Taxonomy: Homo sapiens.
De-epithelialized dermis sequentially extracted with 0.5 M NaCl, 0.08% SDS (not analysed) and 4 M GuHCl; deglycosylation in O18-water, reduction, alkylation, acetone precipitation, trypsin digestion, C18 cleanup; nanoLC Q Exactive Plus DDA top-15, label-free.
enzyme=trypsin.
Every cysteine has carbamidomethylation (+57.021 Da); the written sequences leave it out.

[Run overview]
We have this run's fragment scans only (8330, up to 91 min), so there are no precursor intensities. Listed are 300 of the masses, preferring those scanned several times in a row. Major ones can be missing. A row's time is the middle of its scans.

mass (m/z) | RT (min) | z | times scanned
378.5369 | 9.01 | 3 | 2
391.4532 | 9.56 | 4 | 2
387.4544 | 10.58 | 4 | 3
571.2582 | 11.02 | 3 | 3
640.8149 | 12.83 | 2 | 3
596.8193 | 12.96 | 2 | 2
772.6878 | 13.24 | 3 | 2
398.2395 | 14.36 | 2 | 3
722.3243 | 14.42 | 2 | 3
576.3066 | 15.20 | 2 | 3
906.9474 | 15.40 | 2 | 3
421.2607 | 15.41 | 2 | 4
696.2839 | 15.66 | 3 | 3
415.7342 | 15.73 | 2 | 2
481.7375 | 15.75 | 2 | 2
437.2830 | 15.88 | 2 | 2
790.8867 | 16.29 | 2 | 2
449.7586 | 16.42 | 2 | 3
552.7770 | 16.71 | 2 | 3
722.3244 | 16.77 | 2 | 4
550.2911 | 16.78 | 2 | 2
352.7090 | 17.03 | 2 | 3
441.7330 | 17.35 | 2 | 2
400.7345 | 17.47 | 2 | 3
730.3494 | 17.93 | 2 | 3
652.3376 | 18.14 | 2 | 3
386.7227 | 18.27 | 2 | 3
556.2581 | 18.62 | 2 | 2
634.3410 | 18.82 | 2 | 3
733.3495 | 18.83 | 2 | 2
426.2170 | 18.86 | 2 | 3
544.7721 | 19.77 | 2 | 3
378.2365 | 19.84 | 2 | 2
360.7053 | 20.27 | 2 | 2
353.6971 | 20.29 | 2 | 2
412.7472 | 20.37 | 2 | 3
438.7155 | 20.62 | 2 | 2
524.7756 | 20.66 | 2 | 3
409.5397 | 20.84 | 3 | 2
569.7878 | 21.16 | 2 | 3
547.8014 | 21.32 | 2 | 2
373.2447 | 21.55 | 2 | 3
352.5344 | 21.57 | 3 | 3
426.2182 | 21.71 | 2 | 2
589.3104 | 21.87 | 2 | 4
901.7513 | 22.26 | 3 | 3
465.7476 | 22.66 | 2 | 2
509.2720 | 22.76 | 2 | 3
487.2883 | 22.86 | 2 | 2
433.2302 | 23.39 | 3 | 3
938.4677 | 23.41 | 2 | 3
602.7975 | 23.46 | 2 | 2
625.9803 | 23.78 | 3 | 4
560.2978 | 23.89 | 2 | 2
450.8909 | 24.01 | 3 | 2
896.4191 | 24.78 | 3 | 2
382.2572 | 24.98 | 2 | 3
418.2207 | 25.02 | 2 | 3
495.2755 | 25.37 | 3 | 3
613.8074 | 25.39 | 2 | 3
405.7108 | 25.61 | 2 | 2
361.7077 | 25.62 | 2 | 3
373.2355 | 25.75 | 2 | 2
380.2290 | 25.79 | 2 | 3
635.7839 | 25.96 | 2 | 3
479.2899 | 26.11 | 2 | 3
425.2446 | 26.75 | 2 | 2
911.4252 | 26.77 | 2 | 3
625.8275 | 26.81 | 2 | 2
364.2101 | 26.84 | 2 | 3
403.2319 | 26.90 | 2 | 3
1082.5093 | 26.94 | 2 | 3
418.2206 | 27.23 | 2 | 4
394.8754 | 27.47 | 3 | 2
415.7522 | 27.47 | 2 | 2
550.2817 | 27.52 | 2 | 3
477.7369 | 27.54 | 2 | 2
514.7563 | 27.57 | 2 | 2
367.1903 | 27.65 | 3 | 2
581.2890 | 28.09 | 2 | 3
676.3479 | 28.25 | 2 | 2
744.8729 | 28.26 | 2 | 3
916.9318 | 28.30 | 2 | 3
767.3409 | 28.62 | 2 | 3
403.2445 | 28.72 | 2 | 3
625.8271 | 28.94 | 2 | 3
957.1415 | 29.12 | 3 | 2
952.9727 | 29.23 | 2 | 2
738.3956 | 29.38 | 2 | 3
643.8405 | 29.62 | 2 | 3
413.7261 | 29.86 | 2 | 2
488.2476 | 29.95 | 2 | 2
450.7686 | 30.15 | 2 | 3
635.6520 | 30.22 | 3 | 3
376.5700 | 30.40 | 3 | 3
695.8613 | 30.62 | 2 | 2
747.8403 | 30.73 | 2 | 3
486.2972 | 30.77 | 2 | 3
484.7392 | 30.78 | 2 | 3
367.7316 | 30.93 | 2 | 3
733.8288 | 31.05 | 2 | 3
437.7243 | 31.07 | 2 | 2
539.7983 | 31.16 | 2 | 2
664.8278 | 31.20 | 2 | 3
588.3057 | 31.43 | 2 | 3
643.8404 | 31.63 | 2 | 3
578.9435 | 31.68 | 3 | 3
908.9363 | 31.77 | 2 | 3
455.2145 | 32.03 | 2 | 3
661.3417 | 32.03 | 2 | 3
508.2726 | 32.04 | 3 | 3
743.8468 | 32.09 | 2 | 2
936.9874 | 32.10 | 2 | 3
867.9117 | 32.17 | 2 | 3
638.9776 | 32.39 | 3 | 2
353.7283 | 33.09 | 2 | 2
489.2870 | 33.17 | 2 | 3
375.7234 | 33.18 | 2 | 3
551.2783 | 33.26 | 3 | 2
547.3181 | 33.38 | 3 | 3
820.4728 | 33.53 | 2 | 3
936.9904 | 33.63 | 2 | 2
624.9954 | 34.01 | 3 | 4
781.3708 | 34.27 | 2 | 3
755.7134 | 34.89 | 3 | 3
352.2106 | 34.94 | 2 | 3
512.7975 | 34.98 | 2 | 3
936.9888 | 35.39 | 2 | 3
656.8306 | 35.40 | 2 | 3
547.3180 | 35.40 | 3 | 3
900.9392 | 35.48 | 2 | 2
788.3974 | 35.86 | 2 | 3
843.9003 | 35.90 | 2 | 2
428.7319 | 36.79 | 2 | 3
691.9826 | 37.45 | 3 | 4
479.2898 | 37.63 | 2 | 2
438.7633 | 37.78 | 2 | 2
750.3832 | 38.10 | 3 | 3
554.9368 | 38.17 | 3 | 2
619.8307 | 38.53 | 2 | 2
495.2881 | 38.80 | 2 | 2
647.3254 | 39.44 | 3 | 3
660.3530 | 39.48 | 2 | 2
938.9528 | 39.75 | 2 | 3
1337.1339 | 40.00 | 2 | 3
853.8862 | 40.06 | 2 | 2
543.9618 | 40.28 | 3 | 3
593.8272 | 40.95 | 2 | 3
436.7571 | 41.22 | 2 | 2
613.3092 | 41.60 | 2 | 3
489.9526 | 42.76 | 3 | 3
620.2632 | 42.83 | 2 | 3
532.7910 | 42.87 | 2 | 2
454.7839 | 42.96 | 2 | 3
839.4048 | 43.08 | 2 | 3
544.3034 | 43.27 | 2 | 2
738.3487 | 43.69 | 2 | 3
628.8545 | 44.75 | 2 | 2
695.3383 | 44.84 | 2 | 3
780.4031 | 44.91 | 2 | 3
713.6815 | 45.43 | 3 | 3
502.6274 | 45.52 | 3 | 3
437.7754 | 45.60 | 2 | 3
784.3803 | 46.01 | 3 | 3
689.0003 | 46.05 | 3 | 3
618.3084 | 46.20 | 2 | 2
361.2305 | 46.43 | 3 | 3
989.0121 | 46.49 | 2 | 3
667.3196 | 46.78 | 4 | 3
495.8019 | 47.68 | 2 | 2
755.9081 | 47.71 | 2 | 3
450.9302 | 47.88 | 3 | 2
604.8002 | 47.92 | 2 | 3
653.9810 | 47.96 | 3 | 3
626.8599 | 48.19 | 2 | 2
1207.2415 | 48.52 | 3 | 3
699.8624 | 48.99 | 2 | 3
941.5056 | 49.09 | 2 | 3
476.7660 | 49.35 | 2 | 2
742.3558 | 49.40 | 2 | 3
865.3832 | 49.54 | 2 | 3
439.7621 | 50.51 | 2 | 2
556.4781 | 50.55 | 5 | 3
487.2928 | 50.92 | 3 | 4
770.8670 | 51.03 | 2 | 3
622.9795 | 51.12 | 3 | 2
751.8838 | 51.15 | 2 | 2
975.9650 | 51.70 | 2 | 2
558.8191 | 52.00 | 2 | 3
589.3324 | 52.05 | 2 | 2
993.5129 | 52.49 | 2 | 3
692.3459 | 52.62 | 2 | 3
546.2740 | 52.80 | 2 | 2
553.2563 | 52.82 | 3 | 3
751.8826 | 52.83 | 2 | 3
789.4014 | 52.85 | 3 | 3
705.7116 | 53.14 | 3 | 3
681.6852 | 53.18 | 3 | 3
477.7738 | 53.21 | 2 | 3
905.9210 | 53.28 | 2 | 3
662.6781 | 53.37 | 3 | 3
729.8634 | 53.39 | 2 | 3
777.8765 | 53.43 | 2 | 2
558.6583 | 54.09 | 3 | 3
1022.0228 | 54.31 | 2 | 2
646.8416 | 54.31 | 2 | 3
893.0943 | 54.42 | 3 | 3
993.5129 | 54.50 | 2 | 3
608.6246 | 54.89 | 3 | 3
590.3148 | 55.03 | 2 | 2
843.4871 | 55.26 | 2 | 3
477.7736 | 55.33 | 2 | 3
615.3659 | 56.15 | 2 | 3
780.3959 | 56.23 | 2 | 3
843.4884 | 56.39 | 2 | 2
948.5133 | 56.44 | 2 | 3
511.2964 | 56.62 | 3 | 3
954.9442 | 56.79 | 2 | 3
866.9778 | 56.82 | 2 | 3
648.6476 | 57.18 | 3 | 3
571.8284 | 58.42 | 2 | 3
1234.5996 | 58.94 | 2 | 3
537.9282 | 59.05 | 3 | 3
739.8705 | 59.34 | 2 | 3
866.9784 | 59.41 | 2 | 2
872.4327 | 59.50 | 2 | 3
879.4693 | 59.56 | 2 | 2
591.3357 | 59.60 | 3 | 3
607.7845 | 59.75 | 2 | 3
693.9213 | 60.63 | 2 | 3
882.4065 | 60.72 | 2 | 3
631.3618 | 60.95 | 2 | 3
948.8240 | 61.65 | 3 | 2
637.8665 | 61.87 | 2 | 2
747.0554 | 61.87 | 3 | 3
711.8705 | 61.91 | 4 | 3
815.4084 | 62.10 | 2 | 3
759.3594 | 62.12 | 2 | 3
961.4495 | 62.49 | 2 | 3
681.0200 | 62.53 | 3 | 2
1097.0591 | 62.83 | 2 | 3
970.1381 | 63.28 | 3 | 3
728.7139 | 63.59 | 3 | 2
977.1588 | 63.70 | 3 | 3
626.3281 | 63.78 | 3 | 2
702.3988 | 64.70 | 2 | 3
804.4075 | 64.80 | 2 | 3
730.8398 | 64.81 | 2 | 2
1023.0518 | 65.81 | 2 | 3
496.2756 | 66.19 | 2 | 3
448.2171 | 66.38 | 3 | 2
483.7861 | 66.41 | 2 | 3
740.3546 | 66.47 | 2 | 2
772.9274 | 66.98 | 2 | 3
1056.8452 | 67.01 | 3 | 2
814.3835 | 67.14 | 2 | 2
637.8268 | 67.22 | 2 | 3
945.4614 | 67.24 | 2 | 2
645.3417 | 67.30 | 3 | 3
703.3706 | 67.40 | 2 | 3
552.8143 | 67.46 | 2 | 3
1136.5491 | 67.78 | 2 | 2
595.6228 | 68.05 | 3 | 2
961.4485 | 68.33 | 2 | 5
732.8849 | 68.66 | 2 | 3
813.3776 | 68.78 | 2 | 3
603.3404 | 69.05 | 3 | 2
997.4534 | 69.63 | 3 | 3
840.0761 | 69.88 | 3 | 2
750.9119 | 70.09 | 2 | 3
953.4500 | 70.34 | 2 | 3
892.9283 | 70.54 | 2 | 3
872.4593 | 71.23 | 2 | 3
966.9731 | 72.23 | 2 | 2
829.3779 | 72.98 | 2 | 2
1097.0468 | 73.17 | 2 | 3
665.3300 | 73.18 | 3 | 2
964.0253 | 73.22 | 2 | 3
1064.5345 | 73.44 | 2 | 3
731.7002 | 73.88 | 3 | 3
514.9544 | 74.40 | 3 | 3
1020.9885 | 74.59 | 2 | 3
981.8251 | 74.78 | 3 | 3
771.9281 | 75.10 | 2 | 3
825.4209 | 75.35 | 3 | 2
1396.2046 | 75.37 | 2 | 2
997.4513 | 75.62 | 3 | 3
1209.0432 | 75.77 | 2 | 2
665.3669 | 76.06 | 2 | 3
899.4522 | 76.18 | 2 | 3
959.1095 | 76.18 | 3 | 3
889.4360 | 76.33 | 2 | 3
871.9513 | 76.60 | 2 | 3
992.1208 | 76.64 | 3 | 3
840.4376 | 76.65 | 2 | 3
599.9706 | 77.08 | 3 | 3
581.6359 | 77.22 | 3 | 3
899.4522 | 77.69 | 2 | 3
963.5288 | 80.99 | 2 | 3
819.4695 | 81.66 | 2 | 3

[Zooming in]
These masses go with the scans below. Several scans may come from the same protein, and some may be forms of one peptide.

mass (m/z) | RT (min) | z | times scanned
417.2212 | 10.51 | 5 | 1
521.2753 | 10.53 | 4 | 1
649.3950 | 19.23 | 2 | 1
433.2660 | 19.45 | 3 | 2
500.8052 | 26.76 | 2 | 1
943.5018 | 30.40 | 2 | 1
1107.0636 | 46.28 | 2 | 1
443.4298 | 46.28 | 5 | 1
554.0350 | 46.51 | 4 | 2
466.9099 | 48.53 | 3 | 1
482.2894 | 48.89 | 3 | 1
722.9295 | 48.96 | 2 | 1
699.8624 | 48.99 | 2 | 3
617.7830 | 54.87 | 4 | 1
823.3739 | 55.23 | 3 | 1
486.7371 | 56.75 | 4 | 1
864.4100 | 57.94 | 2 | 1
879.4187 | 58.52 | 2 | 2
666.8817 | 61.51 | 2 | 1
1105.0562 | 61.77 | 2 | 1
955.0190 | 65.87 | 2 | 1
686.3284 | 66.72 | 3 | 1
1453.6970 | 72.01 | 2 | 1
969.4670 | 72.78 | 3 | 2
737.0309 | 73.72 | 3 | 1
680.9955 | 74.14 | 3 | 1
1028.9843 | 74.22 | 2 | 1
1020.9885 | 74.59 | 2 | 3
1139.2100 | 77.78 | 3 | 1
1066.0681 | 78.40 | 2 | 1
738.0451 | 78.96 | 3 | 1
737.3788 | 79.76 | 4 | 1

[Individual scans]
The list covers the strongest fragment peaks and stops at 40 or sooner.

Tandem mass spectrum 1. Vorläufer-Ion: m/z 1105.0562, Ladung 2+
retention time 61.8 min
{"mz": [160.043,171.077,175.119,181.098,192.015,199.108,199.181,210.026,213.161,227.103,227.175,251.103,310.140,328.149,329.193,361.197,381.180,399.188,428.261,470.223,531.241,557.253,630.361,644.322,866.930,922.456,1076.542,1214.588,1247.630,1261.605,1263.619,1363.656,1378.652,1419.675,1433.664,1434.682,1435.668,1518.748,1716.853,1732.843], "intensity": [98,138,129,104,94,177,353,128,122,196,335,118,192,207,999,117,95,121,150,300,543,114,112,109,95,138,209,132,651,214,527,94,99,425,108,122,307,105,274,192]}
Peptide call: IIYSP[Oxidation]TVGDPIDEYTTVPGR, 0.65 / IIYSPTVGDP[Oxidation]IDEYTTVPGR, 0.05
The peaks do not settle the modification site.
Protein: Collagen alpha-1(XII) chain (COL12A1, Q99715), if the peptide is right
Marked peaks under the best match:
175.119 y1
199.181 a2
227.175 b2
251.103 int YS
329.193 y3
428.261 y4
630.361 y6
866.930 y16 2+
922.456 y8
1247.630 y11
1419.675 y13
1518.748 y14
1732.843 y16

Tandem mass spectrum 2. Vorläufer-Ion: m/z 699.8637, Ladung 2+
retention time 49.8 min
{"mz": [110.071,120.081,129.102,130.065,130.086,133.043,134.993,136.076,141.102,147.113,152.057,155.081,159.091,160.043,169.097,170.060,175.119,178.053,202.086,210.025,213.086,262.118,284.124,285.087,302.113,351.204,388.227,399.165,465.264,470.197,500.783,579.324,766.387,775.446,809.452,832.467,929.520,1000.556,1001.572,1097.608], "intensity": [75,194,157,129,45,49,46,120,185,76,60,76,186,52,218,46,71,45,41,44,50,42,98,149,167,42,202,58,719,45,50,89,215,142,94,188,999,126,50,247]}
Peptide call: WDPAPGPVLQYR, 0.99
Protein: Collagen alpha-1(XII) chain (COL12A1, Q99715)
Marked peaks:
136.076 imm Y
141.102 int PA-CO
155.081 int PG
159.091 imm W
169.097 int PA
175.119 y1
213.086 int DP
284.124 int DPA
302.113 b2
351.204 int PGPV
388.227 y6 2+
399.165 b3
465.264 y8 2+
500.783 y9 2+
579.324 y4
775.446 y6
832.467 y7
929.520 y8
1000.556 y9
1097.608 y10

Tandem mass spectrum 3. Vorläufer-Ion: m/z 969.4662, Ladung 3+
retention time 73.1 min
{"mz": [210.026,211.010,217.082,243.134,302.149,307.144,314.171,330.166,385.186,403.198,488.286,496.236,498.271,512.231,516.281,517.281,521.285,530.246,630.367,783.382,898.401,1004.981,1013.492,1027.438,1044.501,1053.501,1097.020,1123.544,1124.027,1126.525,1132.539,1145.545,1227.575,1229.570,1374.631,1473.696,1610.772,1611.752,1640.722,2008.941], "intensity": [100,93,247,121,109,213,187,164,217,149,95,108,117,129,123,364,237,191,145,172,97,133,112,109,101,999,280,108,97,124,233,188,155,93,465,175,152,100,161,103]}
Peptide call: SELEAIASPPAETHVFTVEDFDAFQR, 0.99
Protein: Collagen alpha-1(XII) chain (COL12A1, Q99715)
Marked peaks:
217.082 b2
243.134 int EL
314.171 int LEA
330.166 b3
512.231 b5-H2O
521.285 y4
530.246 b5
783.382 y6
898.401 y7
1004.981 b19 2+
1027.438 y8
1044.501 y18-H2O 2+
1053.501 y18 2+
1097.020 y19 2+
1123.544 y20-H2O 2+
1124.027 y20-NH3 2+
1126.525 y9
1132.539 y20 2+
1227.575 y10
1374.631 y11
1473.696 y12
1610.772 y13
2008.941 y17

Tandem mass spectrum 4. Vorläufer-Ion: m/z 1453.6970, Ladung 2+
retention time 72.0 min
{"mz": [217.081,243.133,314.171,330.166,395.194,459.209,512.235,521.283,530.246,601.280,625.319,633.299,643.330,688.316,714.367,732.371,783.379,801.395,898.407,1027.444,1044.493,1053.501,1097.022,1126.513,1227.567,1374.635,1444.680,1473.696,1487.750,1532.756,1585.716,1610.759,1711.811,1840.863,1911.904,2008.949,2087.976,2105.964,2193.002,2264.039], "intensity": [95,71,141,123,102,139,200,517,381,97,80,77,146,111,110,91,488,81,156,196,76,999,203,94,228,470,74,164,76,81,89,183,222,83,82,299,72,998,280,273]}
Same neutral mass as scan 3, at another charge. The peaks in common include scan 3's y8, y9, y10, y11, y12, y13, y18 2+ and y19 2+.
Peptide call: SELEAIASPPAETHVFTVEDFDAFQR, 0.99
Protein: Collagen alpha-1(XII) chain (COL12A1, Q99715)
Marked peaks:
217.081 b2
243.133 int EL
314.171 int LEA
330.166 b3
395.194 int PPAE
459.209 b4
512.235 b5-H2O
521.283 y4
530.246 b5
625.319 b6-H2O
633.299 int PPAETH
643.330 b6
714.367 b7
783.379 y6
801.395 b8
898.407 y7
1027.444 y8
1044.493 y18-H2O 2+
1053.501 y18 2+
1097.022 y19 2+
1126.513 y9
1227.567 y10
1374.635 y11
1444.680 precursor-H2O 2+
1473.696 y12
1532.756 b15
1610.759 y13
1711.811 y14
1840.863 y15
1911.904 y16
2087.976 y18-H2O
2105.964 y18
2193.002 y19
2264.039 y20

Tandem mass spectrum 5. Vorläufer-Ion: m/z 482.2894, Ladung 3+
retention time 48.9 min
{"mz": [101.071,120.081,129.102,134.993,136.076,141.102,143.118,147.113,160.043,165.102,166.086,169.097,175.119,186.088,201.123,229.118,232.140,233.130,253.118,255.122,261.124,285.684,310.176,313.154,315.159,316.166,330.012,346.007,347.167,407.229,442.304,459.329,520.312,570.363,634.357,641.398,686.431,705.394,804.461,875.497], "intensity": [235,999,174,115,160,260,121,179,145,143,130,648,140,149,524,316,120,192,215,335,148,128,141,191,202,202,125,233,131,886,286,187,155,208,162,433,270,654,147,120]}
Peptide call: KSLLQAVANLPYK, 0.99
Protein: Collagen alpha-1(XII) chain (COL12A1, Q99715)
Marked peaks:
101.071 imm Q
129.102 y1-H2O
136.076 imm Y
147.113 y1
285.684 b5 2+
310.176 y2
407.229 y3
442.304 b4
520.312 y4
570.363 b5
634.357 y5
641.398 b6
705.394 y6
804.461 y7
875.497 y8

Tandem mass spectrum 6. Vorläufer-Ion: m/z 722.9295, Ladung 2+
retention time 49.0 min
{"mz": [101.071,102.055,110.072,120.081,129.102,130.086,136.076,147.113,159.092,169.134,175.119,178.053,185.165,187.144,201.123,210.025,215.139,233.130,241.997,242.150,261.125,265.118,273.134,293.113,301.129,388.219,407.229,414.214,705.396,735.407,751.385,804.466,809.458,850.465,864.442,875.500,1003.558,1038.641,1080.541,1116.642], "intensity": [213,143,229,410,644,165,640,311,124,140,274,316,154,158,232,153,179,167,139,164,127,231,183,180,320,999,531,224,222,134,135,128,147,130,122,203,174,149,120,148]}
The same neutral mass as scan 5, in a different charge state and at about the same time. The peaks in common include that scan's y1, y3, y6, y7 and y8.
Peptide call: KSLLQAVANLPYK, 0.99
Protein: Collagen alpha-1(XII) chain (COL12A1, Q99715)
Marked peaks:
101.071 imm Q
129.102 y1-H2O
130.086 y1-NH3
136.076 imm Y
147.113 y1
242.150 int AVA
407.229 y3
705.396 y6
804.466 y7
875.500 y8
1003.558 y9
1038.641 b10
1116.642 y10

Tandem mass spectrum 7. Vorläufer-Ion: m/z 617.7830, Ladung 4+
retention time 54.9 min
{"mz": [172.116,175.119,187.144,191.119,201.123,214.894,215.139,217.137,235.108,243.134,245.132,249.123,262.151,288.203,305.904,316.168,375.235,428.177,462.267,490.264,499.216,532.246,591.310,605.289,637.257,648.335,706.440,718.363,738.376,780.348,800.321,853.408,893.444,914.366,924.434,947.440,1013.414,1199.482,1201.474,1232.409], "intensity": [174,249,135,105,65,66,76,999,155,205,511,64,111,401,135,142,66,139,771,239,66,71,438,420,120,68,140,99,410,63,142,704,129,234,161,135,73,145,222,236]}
Peptide call: MIATDPDDTHAYNVADFESLSR, 0.99
Protein: Collagen alpha-1(XII) chain (COL12A1, Q99715)
Marked peaks:
175.119 y1
201.123 int SL
217.137 a2
235.108 int AY
245.132 b2
262.151 y2
316.168 b3
375.235 y3
462.267 y4
532.246 b5
591.310 y5
637.257 int PDDTHA
738.376 y6
853.408 y7
924.434 y8

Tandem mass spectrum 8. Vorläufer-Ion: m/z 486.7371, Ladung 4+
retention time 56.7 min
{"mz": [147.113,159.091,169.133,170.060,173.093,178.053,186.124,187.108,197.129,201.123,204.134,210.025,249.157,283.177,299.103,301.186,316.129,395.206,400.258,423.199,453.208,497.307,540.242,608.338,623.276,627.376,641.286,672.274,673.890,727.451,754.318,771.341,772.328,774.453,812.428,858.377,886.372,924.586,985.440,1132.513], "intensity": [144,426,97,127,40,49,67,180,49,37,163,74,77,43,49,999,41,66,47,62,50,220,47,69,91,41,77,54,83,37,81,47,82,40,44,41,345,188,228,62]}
Peptide call: DVTHSTMNVFWEPVPGK, 0.99
Protein: Collagen alpha-1(XII) chain (COL12A1, Q99715)
Marked peaks:
147.113 y1
159.091 imm W
169.133 int PV-CO
186.124 y2-H2O
187.108 a2
197.129 int PV
201.123 int VT
204.134 y2
249.157 y5 2+
283.177 y3-H2O
301.186 y3
316.129 int WE
400.258 y4
453.208 b4
497.307 y5
540.242 b5
608.338 y6-H2O
623.276 b6-H2O
641.286 b6
754.318 b7-H2O
772.328 b7
812.428 y7
858.377 a8
886.372 b8
985.440 b9
1132.513 b10

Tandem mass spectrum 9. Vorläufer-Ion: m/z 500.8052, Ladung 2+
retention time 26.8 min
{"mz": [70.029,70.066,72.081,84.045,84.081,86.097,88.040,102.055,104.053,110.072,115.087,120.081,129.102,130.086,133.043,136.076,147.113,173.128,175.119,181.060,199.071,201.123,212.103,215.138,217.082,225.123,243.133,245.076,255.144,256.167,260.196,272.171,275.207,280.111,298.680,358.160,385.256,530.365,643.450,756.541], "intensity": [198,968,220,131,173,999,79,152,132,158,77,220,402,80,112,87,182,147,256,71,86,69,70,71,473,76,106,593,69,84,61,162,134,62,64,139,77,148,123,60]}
Peptide call: DELLAAIKK, 0.99
Protein: Collagen alpha-1(XII) chain (COL12A1, Q99715)
Marked peaks:
84.045 imm E-H2O
84.081 imm K-NH3
86.097 imm L/I
88.040 a1
102.055 imm E
129.102 y1-H2O
130.086 y1-NH3
147.113 y1
217.082 a2
245.076 b2
256.167 int LAA
275.207 y2
358.160 b3
530.365 y5
643.450 y6

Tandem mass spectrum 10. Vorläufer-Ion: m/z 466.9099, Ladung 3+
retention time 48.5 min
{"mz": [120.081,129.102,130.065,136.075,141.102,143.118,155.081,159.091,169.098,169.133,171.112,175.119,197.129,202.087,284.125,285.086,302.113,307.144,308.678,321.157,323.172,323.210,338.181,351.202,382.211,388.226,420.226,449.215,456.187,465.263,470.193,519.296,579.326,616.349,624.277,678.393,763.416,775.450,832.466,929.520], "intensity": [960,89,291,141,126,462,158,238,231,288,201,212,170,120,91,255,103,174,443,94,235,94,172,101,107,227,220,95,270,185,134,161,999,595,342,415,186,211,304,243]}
Same neutral mass as scan 2, at another charge. Shared peaks include scan 2's b2, y1, y4, y6, y6 2+, y7, y8 and y8 2+.
Peptide call: WDPAPGPVLQYR, 0.99
Protein: Collagen alpha-1(XII) chain (COL12A1, Q99715)
Marked peaks:
136.075 imm Y
159.091 imm W
175.119 y1
284.125 int DPA
302.113 b2
321.157 y2-NH3
323.172 int PAPG
338.181 y2
351.202 int PGPV
388.226 y6 2+
449.215 y3-NH3
465.263 y8 2+
579.326 y4
624.277 b6
678.393 y5
775.450 y6
832.466 y7
929.520 y8
Probably co-isolated: GIFPVLCK [z=2] - b2 171.112, y2 307.144, y3 420.226, y4 519.296, y5 616.349, y6 763.416

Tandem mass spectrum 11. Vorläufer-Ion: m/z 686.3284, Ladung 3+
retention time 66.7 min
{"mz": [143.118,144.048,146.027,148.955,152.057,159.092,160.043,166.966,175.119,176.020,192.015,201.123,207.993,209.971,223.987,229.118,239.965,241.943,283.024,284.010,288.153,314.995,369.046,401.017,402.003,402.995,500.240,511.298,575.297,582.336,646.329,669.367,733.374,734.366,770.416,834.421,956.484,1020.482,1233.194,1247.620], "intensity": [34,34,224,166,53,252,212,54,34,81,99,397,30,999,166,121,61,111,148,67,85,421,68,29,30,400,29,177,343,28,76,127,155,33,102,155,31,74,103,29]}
Peptide call: DITDTSIGAYWTSAPGM[Oxidation]VR, 0.90
Protein: Collagen alpha-1(XII) chain (COL12A1, Q99715)
Marked peaks:
159.092 imm W
175.119 y1
201.123 a2
229.118 b2
288.153 y5 2+
511.298 y5-CH4SO
575.297 y5
582.336 y6-CH4SO
646.329 y6
669.367 y7-CH4SO
733.374 y7
770.416 y8-CH4SO
834.421 y8
1020.482 y9
1247.620 y12-CH4SO

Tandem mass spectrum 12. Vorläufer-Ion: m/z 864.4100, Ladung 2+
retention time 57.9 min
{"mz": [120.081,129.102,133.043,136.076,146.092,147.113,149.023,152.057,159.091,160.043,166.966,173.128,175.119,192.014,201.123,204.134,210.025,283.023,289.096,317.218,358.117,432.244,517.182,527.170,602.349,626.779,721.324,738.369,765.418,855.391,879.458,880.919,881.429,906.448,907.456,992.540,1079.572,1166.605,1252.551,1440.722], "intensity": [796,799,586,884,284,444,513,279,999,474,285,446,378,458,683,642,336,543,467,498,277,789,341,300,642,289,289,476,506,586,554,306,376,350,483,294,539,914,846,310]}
Peptide call: QCSWSSLNYGIDLGK, 0.99
Protein: Collagen triple helix repeat-containing protein 1 (CTHRC1, Q96CG8)
Marked peaks:
129.102 y1-H2O
133.043 imm C(cam)
136.076 imm Y
147.113 y1
159.091 imm W
173.128 int SL-CO
201.123 int SL
204.134 y2
289.096 b2
317.218 y3
358.117 b3-H2O
432.244 y4
602.349 y6
765.418 y7
879.458 y8
992.540 y9
1079.572 y10
1166.605 y11

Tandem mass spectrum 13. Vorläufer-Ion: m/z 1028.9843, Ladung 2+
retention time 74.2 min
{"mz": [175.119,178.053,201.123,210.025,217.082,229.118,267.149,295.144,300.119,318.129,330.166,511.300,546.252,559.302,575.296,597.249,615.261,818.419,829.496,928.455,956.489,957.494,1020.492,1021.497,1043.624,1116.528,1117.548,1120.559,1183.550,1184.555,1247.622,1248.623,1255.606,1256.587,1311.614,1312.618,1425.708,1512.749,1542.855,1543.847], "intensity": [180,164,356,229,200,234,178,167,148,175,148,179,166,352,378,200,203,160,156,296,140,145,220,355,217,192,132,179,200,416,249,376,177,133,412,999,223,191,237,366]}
Peptide call: DITDTSIGAYW[Oxidation]TSAPGMVR, 0.45 / DITDTSIGAYWTSAPGM[Oxidation]VR, 0.40
The peaks do not settle the modification site.
Protein: Collagen alpha-1(XII) chain (COL12A1, Q99715)
Marked peaks under the best match:
175.119 y1
201.123 a2
229.118 b2
300.119 int TDT-H2O
318.129 int TDT
330.166 b3
559.302 y5
615.261 b6-H2O
818.419 y8
1020.492 y9
1183.550 y10
1311.614 y12

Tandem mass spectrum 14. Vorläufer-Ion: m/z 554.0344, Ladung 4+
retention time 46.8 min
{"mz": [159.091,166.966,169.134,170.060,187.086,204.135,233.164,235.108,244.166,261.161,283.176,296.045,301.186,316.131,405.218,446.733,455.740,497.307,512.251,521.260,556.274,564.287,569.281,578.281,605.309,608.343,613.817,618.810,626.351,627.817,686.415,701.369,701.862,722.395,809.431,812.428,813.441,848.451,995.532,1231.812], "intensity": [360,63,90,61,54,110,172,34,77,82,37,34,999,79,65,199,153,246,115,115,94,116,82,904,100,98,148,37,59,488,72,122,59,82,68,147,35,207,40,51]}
Relative to scan 8, the neutral mass is about 269.19 Da heavier. The peaks in common include that scan's y2, y3, y5 and y7. Shifted by that mass: scan 8's b4 to 722.395 (b6 here), b5 to 809.431 (b7 here).
Peptide call: LRDVTHSTMNVFWEPVPGK, 0.99
Protein: Collagen alpha-1(XII) chain (COL12A1, Q99715)
Marked peaks:
159.091 imm W
204.135 y2
283.176 y3-H2O
301.186 y3
316.131 int WE
405.218 b7 2+
446.733 b8-H2O 2+
455.740 b8 2+
497.307 y5
512.251 b9-H2O 2+
521.260 b9 2+
569.281 b10-H2O 2+
578.281 b10 2+
608.343 y6-H2O
618.810 b11-H2O 2+
626.351 y6
627.817 b11 2+
722.395 b6
809.431 b7
812.428 y7

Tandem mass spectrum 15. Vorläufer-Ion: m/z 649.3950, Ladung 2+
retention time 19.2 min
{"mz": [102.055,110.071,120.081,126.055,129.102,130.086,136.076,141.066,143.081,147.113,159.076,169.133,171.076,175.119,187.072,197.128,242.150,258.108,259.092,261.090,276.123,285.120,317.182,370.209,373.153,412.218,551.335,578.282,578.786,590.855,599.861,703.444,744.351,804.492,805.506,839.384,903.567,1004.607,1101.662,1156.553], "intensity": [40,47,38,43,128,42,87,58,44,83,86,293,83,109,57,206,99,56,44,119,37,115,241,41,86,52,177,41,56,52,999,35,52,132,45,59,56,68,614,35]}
Peptide call: VPPTVTSTVLKR, 0.99
Protein: Collagen alpha-1(XII) chain (COL12A1, Q99715)
Marked peaks:
169.133 a2
175.119 y1
197.128 b2
551.335 y10 2+
590.855 y11-H2O 2+
599.861 y11 2+
703.444 y6
804.492 y7
903.567 y8
1004.607 y9
1101.662 y10

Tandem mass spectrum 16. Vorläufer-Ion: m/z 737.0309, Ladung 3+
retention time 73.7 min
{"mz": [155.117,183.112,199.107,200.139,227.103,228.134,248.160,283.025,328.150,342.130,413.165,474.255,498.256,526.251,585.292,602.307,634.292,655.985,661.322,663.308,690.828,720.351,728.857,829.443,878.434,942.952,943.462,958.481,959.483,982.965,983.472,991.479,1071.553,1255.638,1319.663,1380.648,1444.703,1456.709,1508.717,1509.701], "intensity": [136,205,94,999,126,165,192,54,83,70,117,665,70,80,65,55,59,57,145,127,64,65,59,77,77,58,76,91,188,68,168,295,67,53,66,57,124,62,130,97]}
Peptide call: NLPEDAIHTM[Oxidation]IENLQPETK, 0.98
Protein: Collagen alpha-1(XII) chain (COL12A1, Q99715)
Marked peaks:
199.107 int PE-CO
200.139 a2
227.103 int PE
228.134 b2
248.160 y2
328.150 int PET
342.130 int PED
413.165 int PEDA
474.255 y4
526.251 int PEDAI
585.292 y5-NH3
602.307 y5
661.322 y17 3+
663.308 int PEDAIH
690.828 b12 2+
720.351 y12-NH3 2+
728.857 y12 2+
829.443 y7
878.434 y15 2+
942.952 y16 2+
958.481 y8
982.965 y17-NH3 2+
991.479 b9
1071.553 y9
1319.663 y11
1380.648 b12
1456.709 y12

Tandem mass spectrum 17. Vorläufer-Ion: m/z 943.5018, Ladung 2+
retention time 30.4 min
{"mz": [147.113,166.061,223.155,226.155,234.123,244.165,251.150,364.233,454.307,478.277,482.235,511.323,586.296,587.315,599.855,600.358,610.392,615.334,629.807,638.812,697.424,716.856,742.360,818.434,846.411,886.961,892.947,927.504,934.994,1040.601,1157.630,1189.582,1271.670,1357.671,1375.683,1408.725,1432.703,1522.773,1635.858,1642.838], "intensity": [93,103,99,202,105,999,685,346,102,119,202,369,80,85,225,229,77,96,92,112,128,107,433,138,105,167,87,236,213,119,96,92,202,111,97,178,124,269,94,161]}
Peptide call: RCRLTPLPHEDGPLPK, 0.90
Protein: FRAS1-related extracellular matrix protein 3 (FREM3, P0C091)
Marked peaks:
147.113 y1
226.155 y2-H2O
244.165 y2
511.323 y5
716.856 b12 2+
934.994 precursor-NH3 2+
1357.671 b11-H2O
1375.683 b11
1432.703 b12
1642.838 b14

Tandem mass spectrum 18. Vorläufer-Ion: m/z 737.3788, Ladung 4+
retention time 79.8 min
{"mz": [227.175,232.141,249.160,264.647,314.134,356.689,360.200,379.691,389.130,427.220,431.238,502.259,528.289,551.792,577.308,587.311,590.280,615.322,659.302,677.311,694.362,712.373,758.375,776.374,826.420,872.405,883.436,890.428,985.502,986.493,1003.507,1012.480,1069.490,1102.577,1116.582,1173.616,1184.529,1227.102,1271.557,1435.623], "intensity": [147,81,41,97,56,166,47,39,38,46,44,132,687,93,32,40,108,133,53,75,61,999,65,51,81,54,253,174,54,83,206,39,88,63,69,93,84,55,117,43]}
Peptide call: LIPDTLYSVNLVALYSDGEGNPSPAQGR, 0.99
Protein: Collagen alpha-1(XII) chain (COL12A1, Q99715)
Marked peaks:
227.175 b2
232.141 y2
264.647 y5 2+
314.134 int PDT
356.689 y7 2+
360.200 y3
389.130 int SDGE
427.220 int IPDT
431.238 y4
528.289 y5
590.280 int PDTLY
615.322 y6
677.311 int PDTLYS
694.362 y7-H2O
712.373 y7
826.420 y8
883.436 y9
1012.480 y10
1069.490 y11
1116.582 b10
1184.529 y12
1271.557 y13

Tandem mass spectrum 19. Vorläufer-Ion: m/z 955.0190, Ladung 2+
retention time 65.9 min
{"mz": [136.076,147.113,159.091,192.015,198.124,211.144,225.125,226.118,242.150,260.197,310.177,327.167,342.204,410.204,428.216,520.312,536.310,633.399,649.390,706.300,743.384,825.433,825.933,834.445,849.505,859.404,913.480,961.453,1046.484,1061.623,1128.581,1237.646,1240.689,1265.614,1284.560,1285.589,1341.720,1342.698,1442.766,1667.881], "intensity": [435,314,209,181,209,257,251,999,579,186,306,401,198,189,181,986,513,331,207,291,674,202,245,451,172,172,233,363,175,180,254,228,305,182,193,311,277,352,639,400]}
Peptide call: LQPQTTYDITVLP[Oxidation]IYK, 0.65
Protein: Collagen alpha-1(XII) chain (COL12A1, Q99715), if the peptide is right
Marked peaks:
136.076 imm Y
147.113 y1
198.124 int QP-CO
225.125 b2-NH3
226.118 int QP
242.150 b2
310.177 y2
327.167 int PQT
428.216 int PQTT
536.310 y4
649.390 y5
706.300 int PQTTYD
825.433 y14-H2O 2+
825.933 y14-NH3 2+
834.445 y14 2+
849.505 y7
1240.689 y10
1341.720 y11
1442.766 y12
1667.881 y14

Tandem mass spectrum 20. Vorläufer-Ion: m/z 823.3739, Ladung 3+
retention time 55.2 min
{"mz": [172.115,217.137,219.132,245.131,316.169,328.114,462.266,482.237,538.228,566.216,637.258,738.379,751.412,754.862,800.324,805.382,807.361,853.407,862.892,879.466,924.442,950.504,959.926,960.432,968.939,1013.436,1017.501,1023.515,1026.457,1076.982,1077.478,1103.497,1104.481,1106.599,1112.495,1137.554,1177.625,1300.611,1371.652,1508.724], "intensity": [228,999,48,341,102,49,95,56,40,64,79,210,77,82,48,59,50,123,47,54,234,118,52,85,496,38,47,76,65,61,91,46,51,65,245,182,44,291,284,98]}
Same neutral mass as scan 7, at another charge and at about the same time. Recurring here: scan 7's b2, b3, y4, y6, y7 and y8.
Peptide call: MIATDPDDTHAYNVADFESLSR, 0.99
Protein: Collagen alpha-1(XII) chain (COL12A1, Q99715)
Marked peaks:
217.137 a2
245.131 b2
316.169 b3
328.114 int DPD
462.266 y4
637.258 int PDDTHA
738.379 y6
754.862 y13 2+
805.382 y14 2+
853.407 y7
862.892 y15 2+
924.442 y8
959.926 y17-H2O 2+
960.432 y17-NH3 2+
968.939 y17 2+
1023.515 y9
1026.457 y18 2+
1076.982 y19 2+
1077.478 y19 2+ M+1
1103.497 y20-H2O 2+
1112.495 y20 2+
1137.554 y10
1300.611 y11
1371.652 y12
1508.724 y13

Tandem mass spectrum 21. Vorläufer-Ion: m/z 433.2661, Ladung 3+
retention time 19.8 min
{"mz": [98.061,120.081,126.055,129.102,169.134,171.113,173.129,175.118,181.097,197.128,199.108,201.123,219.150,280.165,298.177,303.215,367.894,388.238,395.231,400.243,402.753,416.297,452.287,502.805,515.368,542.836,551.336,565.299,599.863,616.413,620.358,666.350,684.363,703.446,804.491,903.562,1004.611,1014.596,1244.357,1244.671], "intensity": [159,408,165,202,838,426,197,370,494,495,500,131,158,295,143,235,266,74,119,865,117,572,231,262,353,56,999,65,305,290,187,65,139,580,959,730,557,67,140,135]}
Same neutral mass as scan 15, at another charge. Recurring here: that scan's b2, y1, y6, y7, y8, y9, y10 2+ and y11 2+.
Peptide call: VPPTVTSTVLKR, 0.99
Protein: Collagen alpha-1(XII) chain (COL12A1, Q99715)
Marked peaks:
169.134 a2
171.113 int PT-CO
173.129 int TV-CO
175.118 y1
181.097 int PT-H2O
197.128 b2
199.108 int PT
201.123 int TV
280.165 int PTV-H2O
298.177 int PTV
303.215 y2
367.894 y10 3+
395.231 b4
400.243 y11 3+
402.753 y7 2+
416.297 y3
452.287 y8 2+
502.805 y9 2+
515.368 y4
551.336 y10 2+
599.863 y11 2+
616.413 y5
703.446 y6
804.491 y7
903.562 y8
1004.611 y9

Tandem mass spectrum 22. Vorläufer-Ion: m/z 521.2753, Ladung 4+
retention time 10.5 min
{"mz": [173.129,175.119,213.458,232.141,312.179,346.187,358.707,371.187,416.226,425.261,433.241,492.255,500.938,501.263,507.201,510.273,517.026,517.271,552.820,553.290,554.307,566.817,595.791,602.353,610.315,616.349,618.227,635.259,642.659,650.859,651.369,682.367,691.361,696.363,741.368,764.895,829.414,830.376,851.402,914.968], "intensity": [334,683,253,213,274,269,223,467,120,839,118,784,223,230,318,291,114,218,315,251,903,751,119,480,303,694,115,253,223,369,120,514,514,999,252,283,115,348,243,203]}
Peptide call: RPPGTAERPGLVCHELHR, 0.99
Protein: Collagen alpha-3(V) chain (COL5A3, P25940)
Marked peaks:
175.119 y1
312.179 y2
346.187 y5 2+
425.261 y3
433.241 b8 2+
492.255 b5-NH3
501.263 b10-H2O 2+
510.273 b10 2+
517.026 precursor-NH3 4+
517.271 precursor-NH3 4+ M+1
553.290 b15 3+
554.307 y4
566.817 b11 2+
610.315 y16 3+
616.349 b12 2+
642.659 y17 3+
691.361 y5
696.363 b13 2+
764.895 b14 2+
829.414 b15 2+
851.402 y6
914.968 y16 2+

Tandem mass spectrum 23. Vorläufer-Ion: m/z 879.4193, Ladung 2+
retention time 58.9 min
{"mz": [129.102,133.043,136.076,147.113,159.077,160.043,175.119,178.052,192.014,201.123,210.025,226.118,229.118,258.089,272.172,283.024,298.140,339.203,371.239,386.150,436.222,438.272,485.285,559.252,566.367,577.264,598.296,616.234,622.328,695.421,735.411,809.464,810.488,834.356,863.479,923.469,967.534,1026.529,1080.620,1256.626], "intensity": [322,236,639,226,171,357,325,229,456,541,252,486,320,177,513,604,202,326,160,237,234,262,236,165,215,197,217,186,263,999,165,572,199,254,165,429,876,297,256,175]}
Peptide call: DLSADTEYQISVSAMK, 0.99
Protein: Collagen alpha-1(XII) chain (COL12A1, Q99715)
Marked peaks:
129.102 y1-H2O
136.076 imm Y
147.113 y1
201.123 a2
229.118 b2
298.140 b3-H2O
436.222 y4
622.328 y6
735.411 y7
863.479 y8
1026.529 y9
1256.626 y11

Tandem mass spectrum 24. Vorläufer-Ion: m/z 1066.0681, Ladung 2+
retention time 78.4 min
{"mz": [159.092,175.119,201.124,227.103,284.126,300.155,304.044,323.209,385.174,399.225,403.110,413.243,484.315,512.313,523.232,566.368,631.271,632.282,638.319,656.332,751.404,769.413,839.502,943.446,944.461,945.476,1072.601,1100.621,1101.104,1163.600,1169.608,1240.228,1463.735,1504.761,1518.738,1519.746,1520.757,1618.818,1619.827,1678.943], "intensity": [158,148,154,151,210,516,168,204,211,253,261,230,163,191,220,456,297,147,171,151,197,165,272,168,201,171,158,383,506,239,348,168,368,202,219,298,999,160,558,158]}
Peptide call: not identified

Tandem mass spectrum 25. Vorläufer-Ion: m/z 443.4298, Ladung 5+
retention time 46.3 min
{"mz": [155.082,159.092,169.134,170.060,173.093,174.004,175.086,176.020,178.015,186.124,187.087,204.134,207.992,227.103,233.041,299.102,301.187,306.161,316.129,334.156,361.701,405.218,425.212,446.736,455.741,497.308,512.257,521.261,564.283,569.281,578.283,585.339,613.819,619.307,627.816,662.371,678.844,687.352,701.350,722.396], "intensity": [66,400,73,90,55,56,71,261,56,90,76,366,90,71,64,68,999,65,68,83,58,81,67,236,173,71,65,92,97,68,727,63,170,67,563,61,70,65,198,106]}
The same neutral mass as scan 14, at another charge. Shared peaks include scan 14's b7 2+, b8 2+, b9 2+, b10 2+, b11 2+, y2, y3 and y5.
Peptide call: LRDVTHSTMNVFWEPVPGK, 0.99
Protein: Collagen alpha-1(XII) chain (COL12A1, Q99715)
Marked peaks:
155.082 int PG
159.092 imm W
186.124 y2-H2O
204.134 y2
227.103 int EP
301.187 y3
306.161 int FW-CO
316.129 int WE
334.156 int FW
361.701 b6 2+
405.218 b7 2+
425.212 int VTHS
446.736 b8-H2O 2+
455.741 b8 2+
497.308 y5
512.257 b9-H2O 2+
521.261 b9 2+
569.281 b10-H2O 2+
578.283 b10 2+
585.339 b5
619.307 b11-NH3 2+
627.816 b11 2+
701.350 b12 2+
722.396 b6

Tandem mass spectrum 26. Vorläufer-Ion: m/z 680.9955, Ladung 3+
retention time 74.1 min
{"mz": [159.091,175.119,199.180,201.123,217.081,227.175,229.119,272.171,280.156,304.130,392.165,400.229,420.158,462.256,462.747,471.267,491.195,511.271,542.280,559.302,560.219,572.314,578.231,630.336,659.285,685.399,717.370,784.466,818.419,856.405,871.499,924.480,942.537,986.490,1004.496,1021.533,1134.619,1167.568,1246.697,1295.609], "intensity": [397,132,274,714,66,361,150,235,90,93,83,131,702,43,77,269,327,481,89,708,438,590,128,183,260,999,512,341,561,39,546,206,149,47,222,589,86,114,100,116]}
Against scan 11, this peptide measures about 16.00 Da lighter. Recurring here: that scan's b2 and y1. Shifted by that mass, divided by the ion's charge: that scan's y5 to 559.302, y5 2+ to 280.156, y6 to 630.336, y7 to 717.370, y8 to 818.419.
Peptide call: DITDTSIGAYWTSAPGMVR, 0.99
Protein: Collagen alpha-1(XII) chain (COL12A1, Q99715)
Marked peaks:
159.091 imm W
175.119 y1
201.123 a2
229.119 b2
280.156 y5 2+
462.256 y4
542.280 y5-NH3
559.302 y5
630.336 y6
717.370 y7
818.419 y8
856.405 y16 2+
986.490 y9-H2O
1004.496 y9
1167.568 y10
1295.609 y12

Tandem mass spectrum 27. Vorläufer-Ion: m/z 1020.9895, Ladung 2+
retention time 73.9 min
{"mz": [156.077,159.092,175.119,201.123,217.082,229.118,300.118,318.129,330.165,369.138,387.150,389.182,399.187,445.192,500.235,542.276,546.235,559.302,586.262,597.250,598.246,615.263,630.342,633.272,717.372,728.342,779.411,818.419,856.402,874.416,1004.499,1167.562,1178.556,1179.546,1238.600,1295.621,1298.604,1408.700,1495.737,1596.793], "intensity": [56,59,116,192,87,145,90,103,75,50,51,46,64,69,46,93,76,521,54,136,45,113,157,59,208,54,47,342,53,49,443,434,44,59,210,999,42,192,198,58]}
The same neutral mass as scan 26, in a different charge state and at about the same time. Recurring here: scan 26's y5, y6, y7, y8, y9, y10, y12 and y16 2+.
Peptide call: DITDTSIGAYWTSAPGMVR, 0.99
Protein: Collagen alpha-1(XII) chain (COL12A1, Q99715)
Marked peaks:
159.092 imm W
175.119 y1
201.123 a2
217.082 int TD
229.118 b2
300.118 int TDT-H2O
318.129 int TDT
330.165 b3
445.192 b4
542.276 y5-NH3
546.235 b5
559.302 y5
615.263 b6-H2O
630.342 y6
633.272 b6
717.372 y7
728.342 b7-H2O
818.419 y8
856.402 y16 2+
874.416 b9
1004.499 y9
1167.562 y10
1238.600 y11
1295.621 y12
1408.700 y13
1495.737 y14
1596.793 y15

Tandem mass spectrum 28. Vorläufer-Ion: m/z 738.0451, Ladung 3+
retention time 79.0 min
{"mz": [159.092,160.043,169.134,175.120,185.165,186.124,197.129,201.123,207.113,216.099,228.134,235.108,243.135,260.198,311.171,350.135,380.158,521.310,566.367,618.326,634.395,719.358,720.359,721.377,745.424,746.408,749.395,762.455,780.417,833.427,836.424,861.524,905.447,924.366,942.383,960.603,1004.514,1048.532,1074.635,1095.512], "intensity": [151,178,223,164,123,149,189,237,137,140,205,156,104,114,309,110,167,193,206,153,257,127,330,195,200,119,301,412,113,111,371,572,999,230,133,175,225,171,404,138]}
Peptide call: FSYVDADGSPVNVVQLNFLK, 0.90
Protein: Collagen alpha-3(V) chain (COL5A3, P25940)
Marked peaks:
207.113 a2
235.108 b2
260.198 y2
311.171 int PVN
380.158 b3-H2O
521.310 y4
634.395 y5
745.424 y6-NH3
762.455 y6
861.524 y7
942.383 b9
1074.635 y9

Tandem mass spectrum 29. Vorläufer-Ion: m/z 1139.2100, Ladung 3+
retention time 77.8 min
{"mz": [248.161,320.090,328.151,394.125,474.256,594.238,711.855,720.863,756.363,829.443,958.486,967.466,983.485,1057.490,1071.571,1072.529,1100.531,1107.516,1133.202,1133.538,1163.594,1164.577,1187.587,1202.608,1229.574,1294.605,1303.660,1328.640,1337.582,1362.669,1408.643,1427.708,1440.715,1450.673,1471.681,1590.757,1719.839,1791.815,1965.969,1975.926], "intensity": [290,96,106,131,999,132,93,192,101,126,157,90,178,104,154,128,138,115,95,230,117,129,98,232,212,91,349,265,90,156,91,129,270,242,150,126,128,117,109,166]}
Against scan 16, this peptide measures about 1206.54 Da heavier. Shared peaks include that scan's y2, y4, y7, y8 and y9.
Peptide call: SLYDDVDTGEKNLPEDAIHTMIENLQPETK, 0.90
Protein: Collagen alpha-1(XII) chain (COL12A1, Q99715)
Marked peaks:
248.161 y2
328.151 int PET
394.125 int YDD
474.256 y4
594.238 b5
711.855 y12-H2O 2+
720.863 y12 2+
829.443 y7
958.486 y8
983.485 y17 2+
1071.571 y9
1107.516 b20 2+
1133.202 precursor-H2O 3+
1133.538 precursor-NH3 3+
1202.608 y10
1229.574 b22 2+
1303.660 y11
1337.582 b12
1440.715 y12
1450.673 b13
1471.681 b26 2+
1965.969 y17
1975.926 b18

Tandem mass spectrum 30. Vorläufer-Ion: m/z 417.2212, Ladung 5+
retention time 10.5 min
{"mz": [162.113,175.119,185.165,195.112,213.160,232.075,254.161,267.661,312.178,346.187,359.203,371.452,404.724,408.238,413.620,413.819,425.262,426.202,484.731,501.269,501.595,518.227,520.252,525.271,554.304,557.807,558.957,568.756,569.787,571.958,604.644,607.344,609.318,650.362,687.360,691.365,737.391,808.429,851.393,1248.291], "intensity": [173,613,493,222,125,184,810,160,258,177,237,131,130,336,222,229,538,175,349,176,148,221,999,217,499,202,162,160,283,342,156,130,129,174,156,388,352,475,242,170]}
Same neutral mass as scan 22, at another charge and at about the same time. Recurring here: that scan's y1, y2, y3, y4, y5, y5 2+ and y6.
Peptide call: RPPGTAERPGLVCHELHR, 0.99
Protein: Collagen alpha-3(V) chain (COL5A3, P25940)
Marked peaks:
175.119 y1
195.112 int PP
254.161 b2
312.178 y2
346.187 y5 2+
408.238 b4
413.620 precursor-H2O 5+
413.819 precursor-NH3 5+
425.262 y3
426.202 y6 2+
501.269 b10-H2O 2+
501.595 y12 3+
525.271 y13 3+
554.304 y4
557.807 b11-H2O 2+
558.957 y14 3+
607.344 b12-H2O 2+
609.318 y10 2+
687.360 y11 2+
691.365 y5
851.393 y6
Probably co-isolated: IVACASYKPSR [z=3] - b2 213.160, y3 359.203, y5 650.362, y6 737.391, y7 808.429

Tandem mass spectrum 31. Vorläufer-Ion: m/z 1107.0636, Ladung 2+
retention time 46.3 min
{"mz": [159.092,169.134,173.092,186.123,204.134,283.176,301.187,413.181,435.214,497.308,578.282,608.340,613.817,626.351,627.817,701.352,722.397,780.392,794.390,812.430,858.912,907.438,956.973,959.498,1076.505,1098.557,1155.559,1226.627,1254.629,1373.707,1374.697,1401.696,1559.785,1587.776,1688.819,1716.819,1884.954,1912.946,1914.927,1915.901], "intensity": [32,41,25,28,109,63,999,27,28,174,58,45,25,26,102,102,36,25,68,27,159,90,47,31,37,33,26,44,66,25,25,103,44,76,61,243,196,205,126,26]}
Same neutral mass as scan 25, at another charge and at about the same time. Shared peaks include scan 25's b6, b10 2+, b11 2+, b12 2+, y2, y3 and y5.
Peptide call: LRDVTHSTMNVFWEPVPGK, 0.99
Protein: Collagen alpha-1(XII) chain (COL12A1, Q99715)
Marked peaks:
159.092 imm W
186.123 y2-H2O
204.134 y2
283.176 y3-H2O
301.187 y3
413.181 int WEP
497.308 y5
578.282 b10 2+
608.340 y6-H2O
626.351 y6
627.817 b11 2+
701.352 b12 2+
722.397 b6
794.390 b13 2+
812.430 y7
858.912 b14 2+
907.438 b15 2+
956.973 b16 2+
959.498 y8
1098.557 precursor-NH3 2+
1155.559 b10
1226.627 a11
1254.629 b11
1373.707 a12
1401.696 b12
1559.785 a13
1587.776 b13
1688.819 a14
1716.819 b14
1884.954 a16
1912.946 b16

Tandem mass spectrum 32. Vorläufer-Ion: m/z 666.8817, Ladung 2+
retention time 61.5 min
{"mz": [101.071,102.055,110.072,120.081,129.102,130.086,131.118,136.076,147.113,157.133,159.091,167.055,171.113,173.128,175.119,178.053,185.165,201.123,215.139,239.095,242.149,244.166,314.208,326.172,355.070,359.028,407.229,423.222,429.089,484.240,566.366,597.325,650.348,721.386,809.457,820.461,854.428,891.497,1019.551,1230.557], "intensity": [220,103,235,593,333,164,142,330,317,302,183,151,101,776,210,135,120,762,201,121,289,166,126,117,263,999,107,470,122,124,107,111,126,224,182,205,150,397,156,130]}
Peptide call: SLLQAVANLP[Oxidation]YK, 0.55
Protein: Collagen alpha-1(XII) chain (COL12A1, Q99715), if the peptide is right
Marked peaks:
101.071 imm Q
129.102 y1-H2O
130.086 y1-NH3
136.076 imm Y
147.113 y1
171.113 int AV
173.128 a2
201.123 b2
242.149 int LQ
314.208 b3
423.222 y3
650.348 y5
721.386 y6
820.461 y7
891.497 y8
1019.551 y9

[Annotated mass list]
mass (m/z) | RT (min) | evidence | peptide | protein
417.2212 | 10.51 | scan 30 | RPPGTAERPGLVCHELHR | COL5A3
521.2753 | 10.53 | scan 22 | RPPGTAERPGLVCHELHR | COL5A3
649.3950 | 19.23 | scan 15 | VPPTVTSTVLKR | COL12A1
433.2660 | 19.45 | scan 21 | VPPTVTSTVLKR | COL12A1
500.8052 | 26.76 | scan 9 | DELLAAIKK | COL12A1
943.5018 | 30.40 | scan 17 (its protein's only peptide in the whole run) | RCRLTPLPHEDGPLPK | FREM3 (rests on one peptide)
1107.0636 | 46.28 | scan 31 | LRDVTHSTMNVFWEPVPGK | COL12A1
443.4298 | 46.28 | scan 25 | LRDVTHSTMNVFWEPVPGK | COL12A1
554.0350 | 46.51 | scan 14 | LRDVTHSTMNVFWEPVPGK | COL12A1
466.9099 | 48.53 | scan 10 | WDPAPGPVLQYR | COL12A1
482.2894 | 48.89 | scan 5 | KSLLQAVANLPYK | COL12A1
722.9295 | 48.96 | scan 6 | KSLLQAVANLPYK | COL12A1
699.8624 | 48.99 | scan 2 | WDPAPGPVLQYR | COL12A1
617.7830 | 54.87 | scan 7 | MIATDPDDTHAYNVADFESLSR | COL12A1
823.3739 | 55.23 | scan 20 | MIATDPDDTHAYNVADFESLSR | COL12A1
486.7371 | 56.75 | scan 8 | DVTHSTMNVFWEPVPGK | COL12A1
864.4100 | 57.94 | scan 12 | QCSWSSLNYGIDLGK | CTHRC1
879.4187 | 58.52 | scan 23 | DLSADTEYQISVSAMK | COL12A1
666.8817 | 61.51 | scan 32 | SLLQAVANLP[Oxidation]YK (uncertain) | COL12A1, if the peptide is right
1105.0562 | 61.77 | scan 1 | IIYSP[Oxidation]TVGDPIDEYTTVPGR (uncertain) | COL12A1, if the peptide is right
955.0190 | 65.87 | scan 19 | LQPQTTYDITVLP[Oxidation]IYK (uncertain) | COL12A1, if the peptide is right
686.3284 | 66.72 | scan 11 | DITDTSIGAYWTSAPGM[Oxidation]VR | COL12A1
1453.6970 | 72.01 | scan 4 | SELEAIASPPAETHVFTVEDFDAFQR | COL12A1
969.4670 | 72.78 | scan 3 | SELEAIASPPAETHVFTVEDFDAFQR | COL12A1
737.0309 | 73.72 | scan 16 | NLPEDAIHTM[Oxidation]IENLQPETK | COL12A1
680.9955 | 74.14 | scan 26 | DITDTSIGAYWTSAPGMVR | COL12A1
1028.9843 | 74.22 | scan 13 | DITDTSIGAYW[Oxidation]TSAPGMVR (site uncertain) | COL12A1
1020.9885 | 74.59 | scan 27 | DITDTSIGAYWTSAPGMVR | COL12A1
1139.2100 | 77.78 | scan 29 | SLYDDVDTGEKNLPEDAIHTMIENLQPETK | COL12A1
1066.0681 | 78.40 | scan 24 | unlabelled | -
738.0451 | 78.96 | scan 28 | FSYVDADGSPVNVVQLNFLK | COL5A3
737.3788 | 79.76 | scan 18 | LIPDTLYSVNLVALYSDGEGNPSPAQGR | COL12A1

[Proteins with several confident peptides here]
- Scans 2, 3, 4, 5, 6, 7, 8, 9, 10, 11, 13, 14, 15, 16, 18, 20, 21, 23, 25, 26, 27, 29 and 31: 13 peptides of Collagen alpha-1(XII) chain (COL12A1, Q99715). These scans cover residues 201-209, 393-408, 582-607, 915-933, 941-970, 1043-1054, 1260-1272, 1345-1366, 1574-1592, 1954-1965 and 1994-2021 of its 3063 residues. Scans 1, 19 and 32 may belong here too.
- Scans 22, 28 and 30: 2 peptides of Collagen alpha-3(V) chain (COL5A3, P25940). These scans cover residues 1532-1549 and 1618-1637 of its 1745 residues.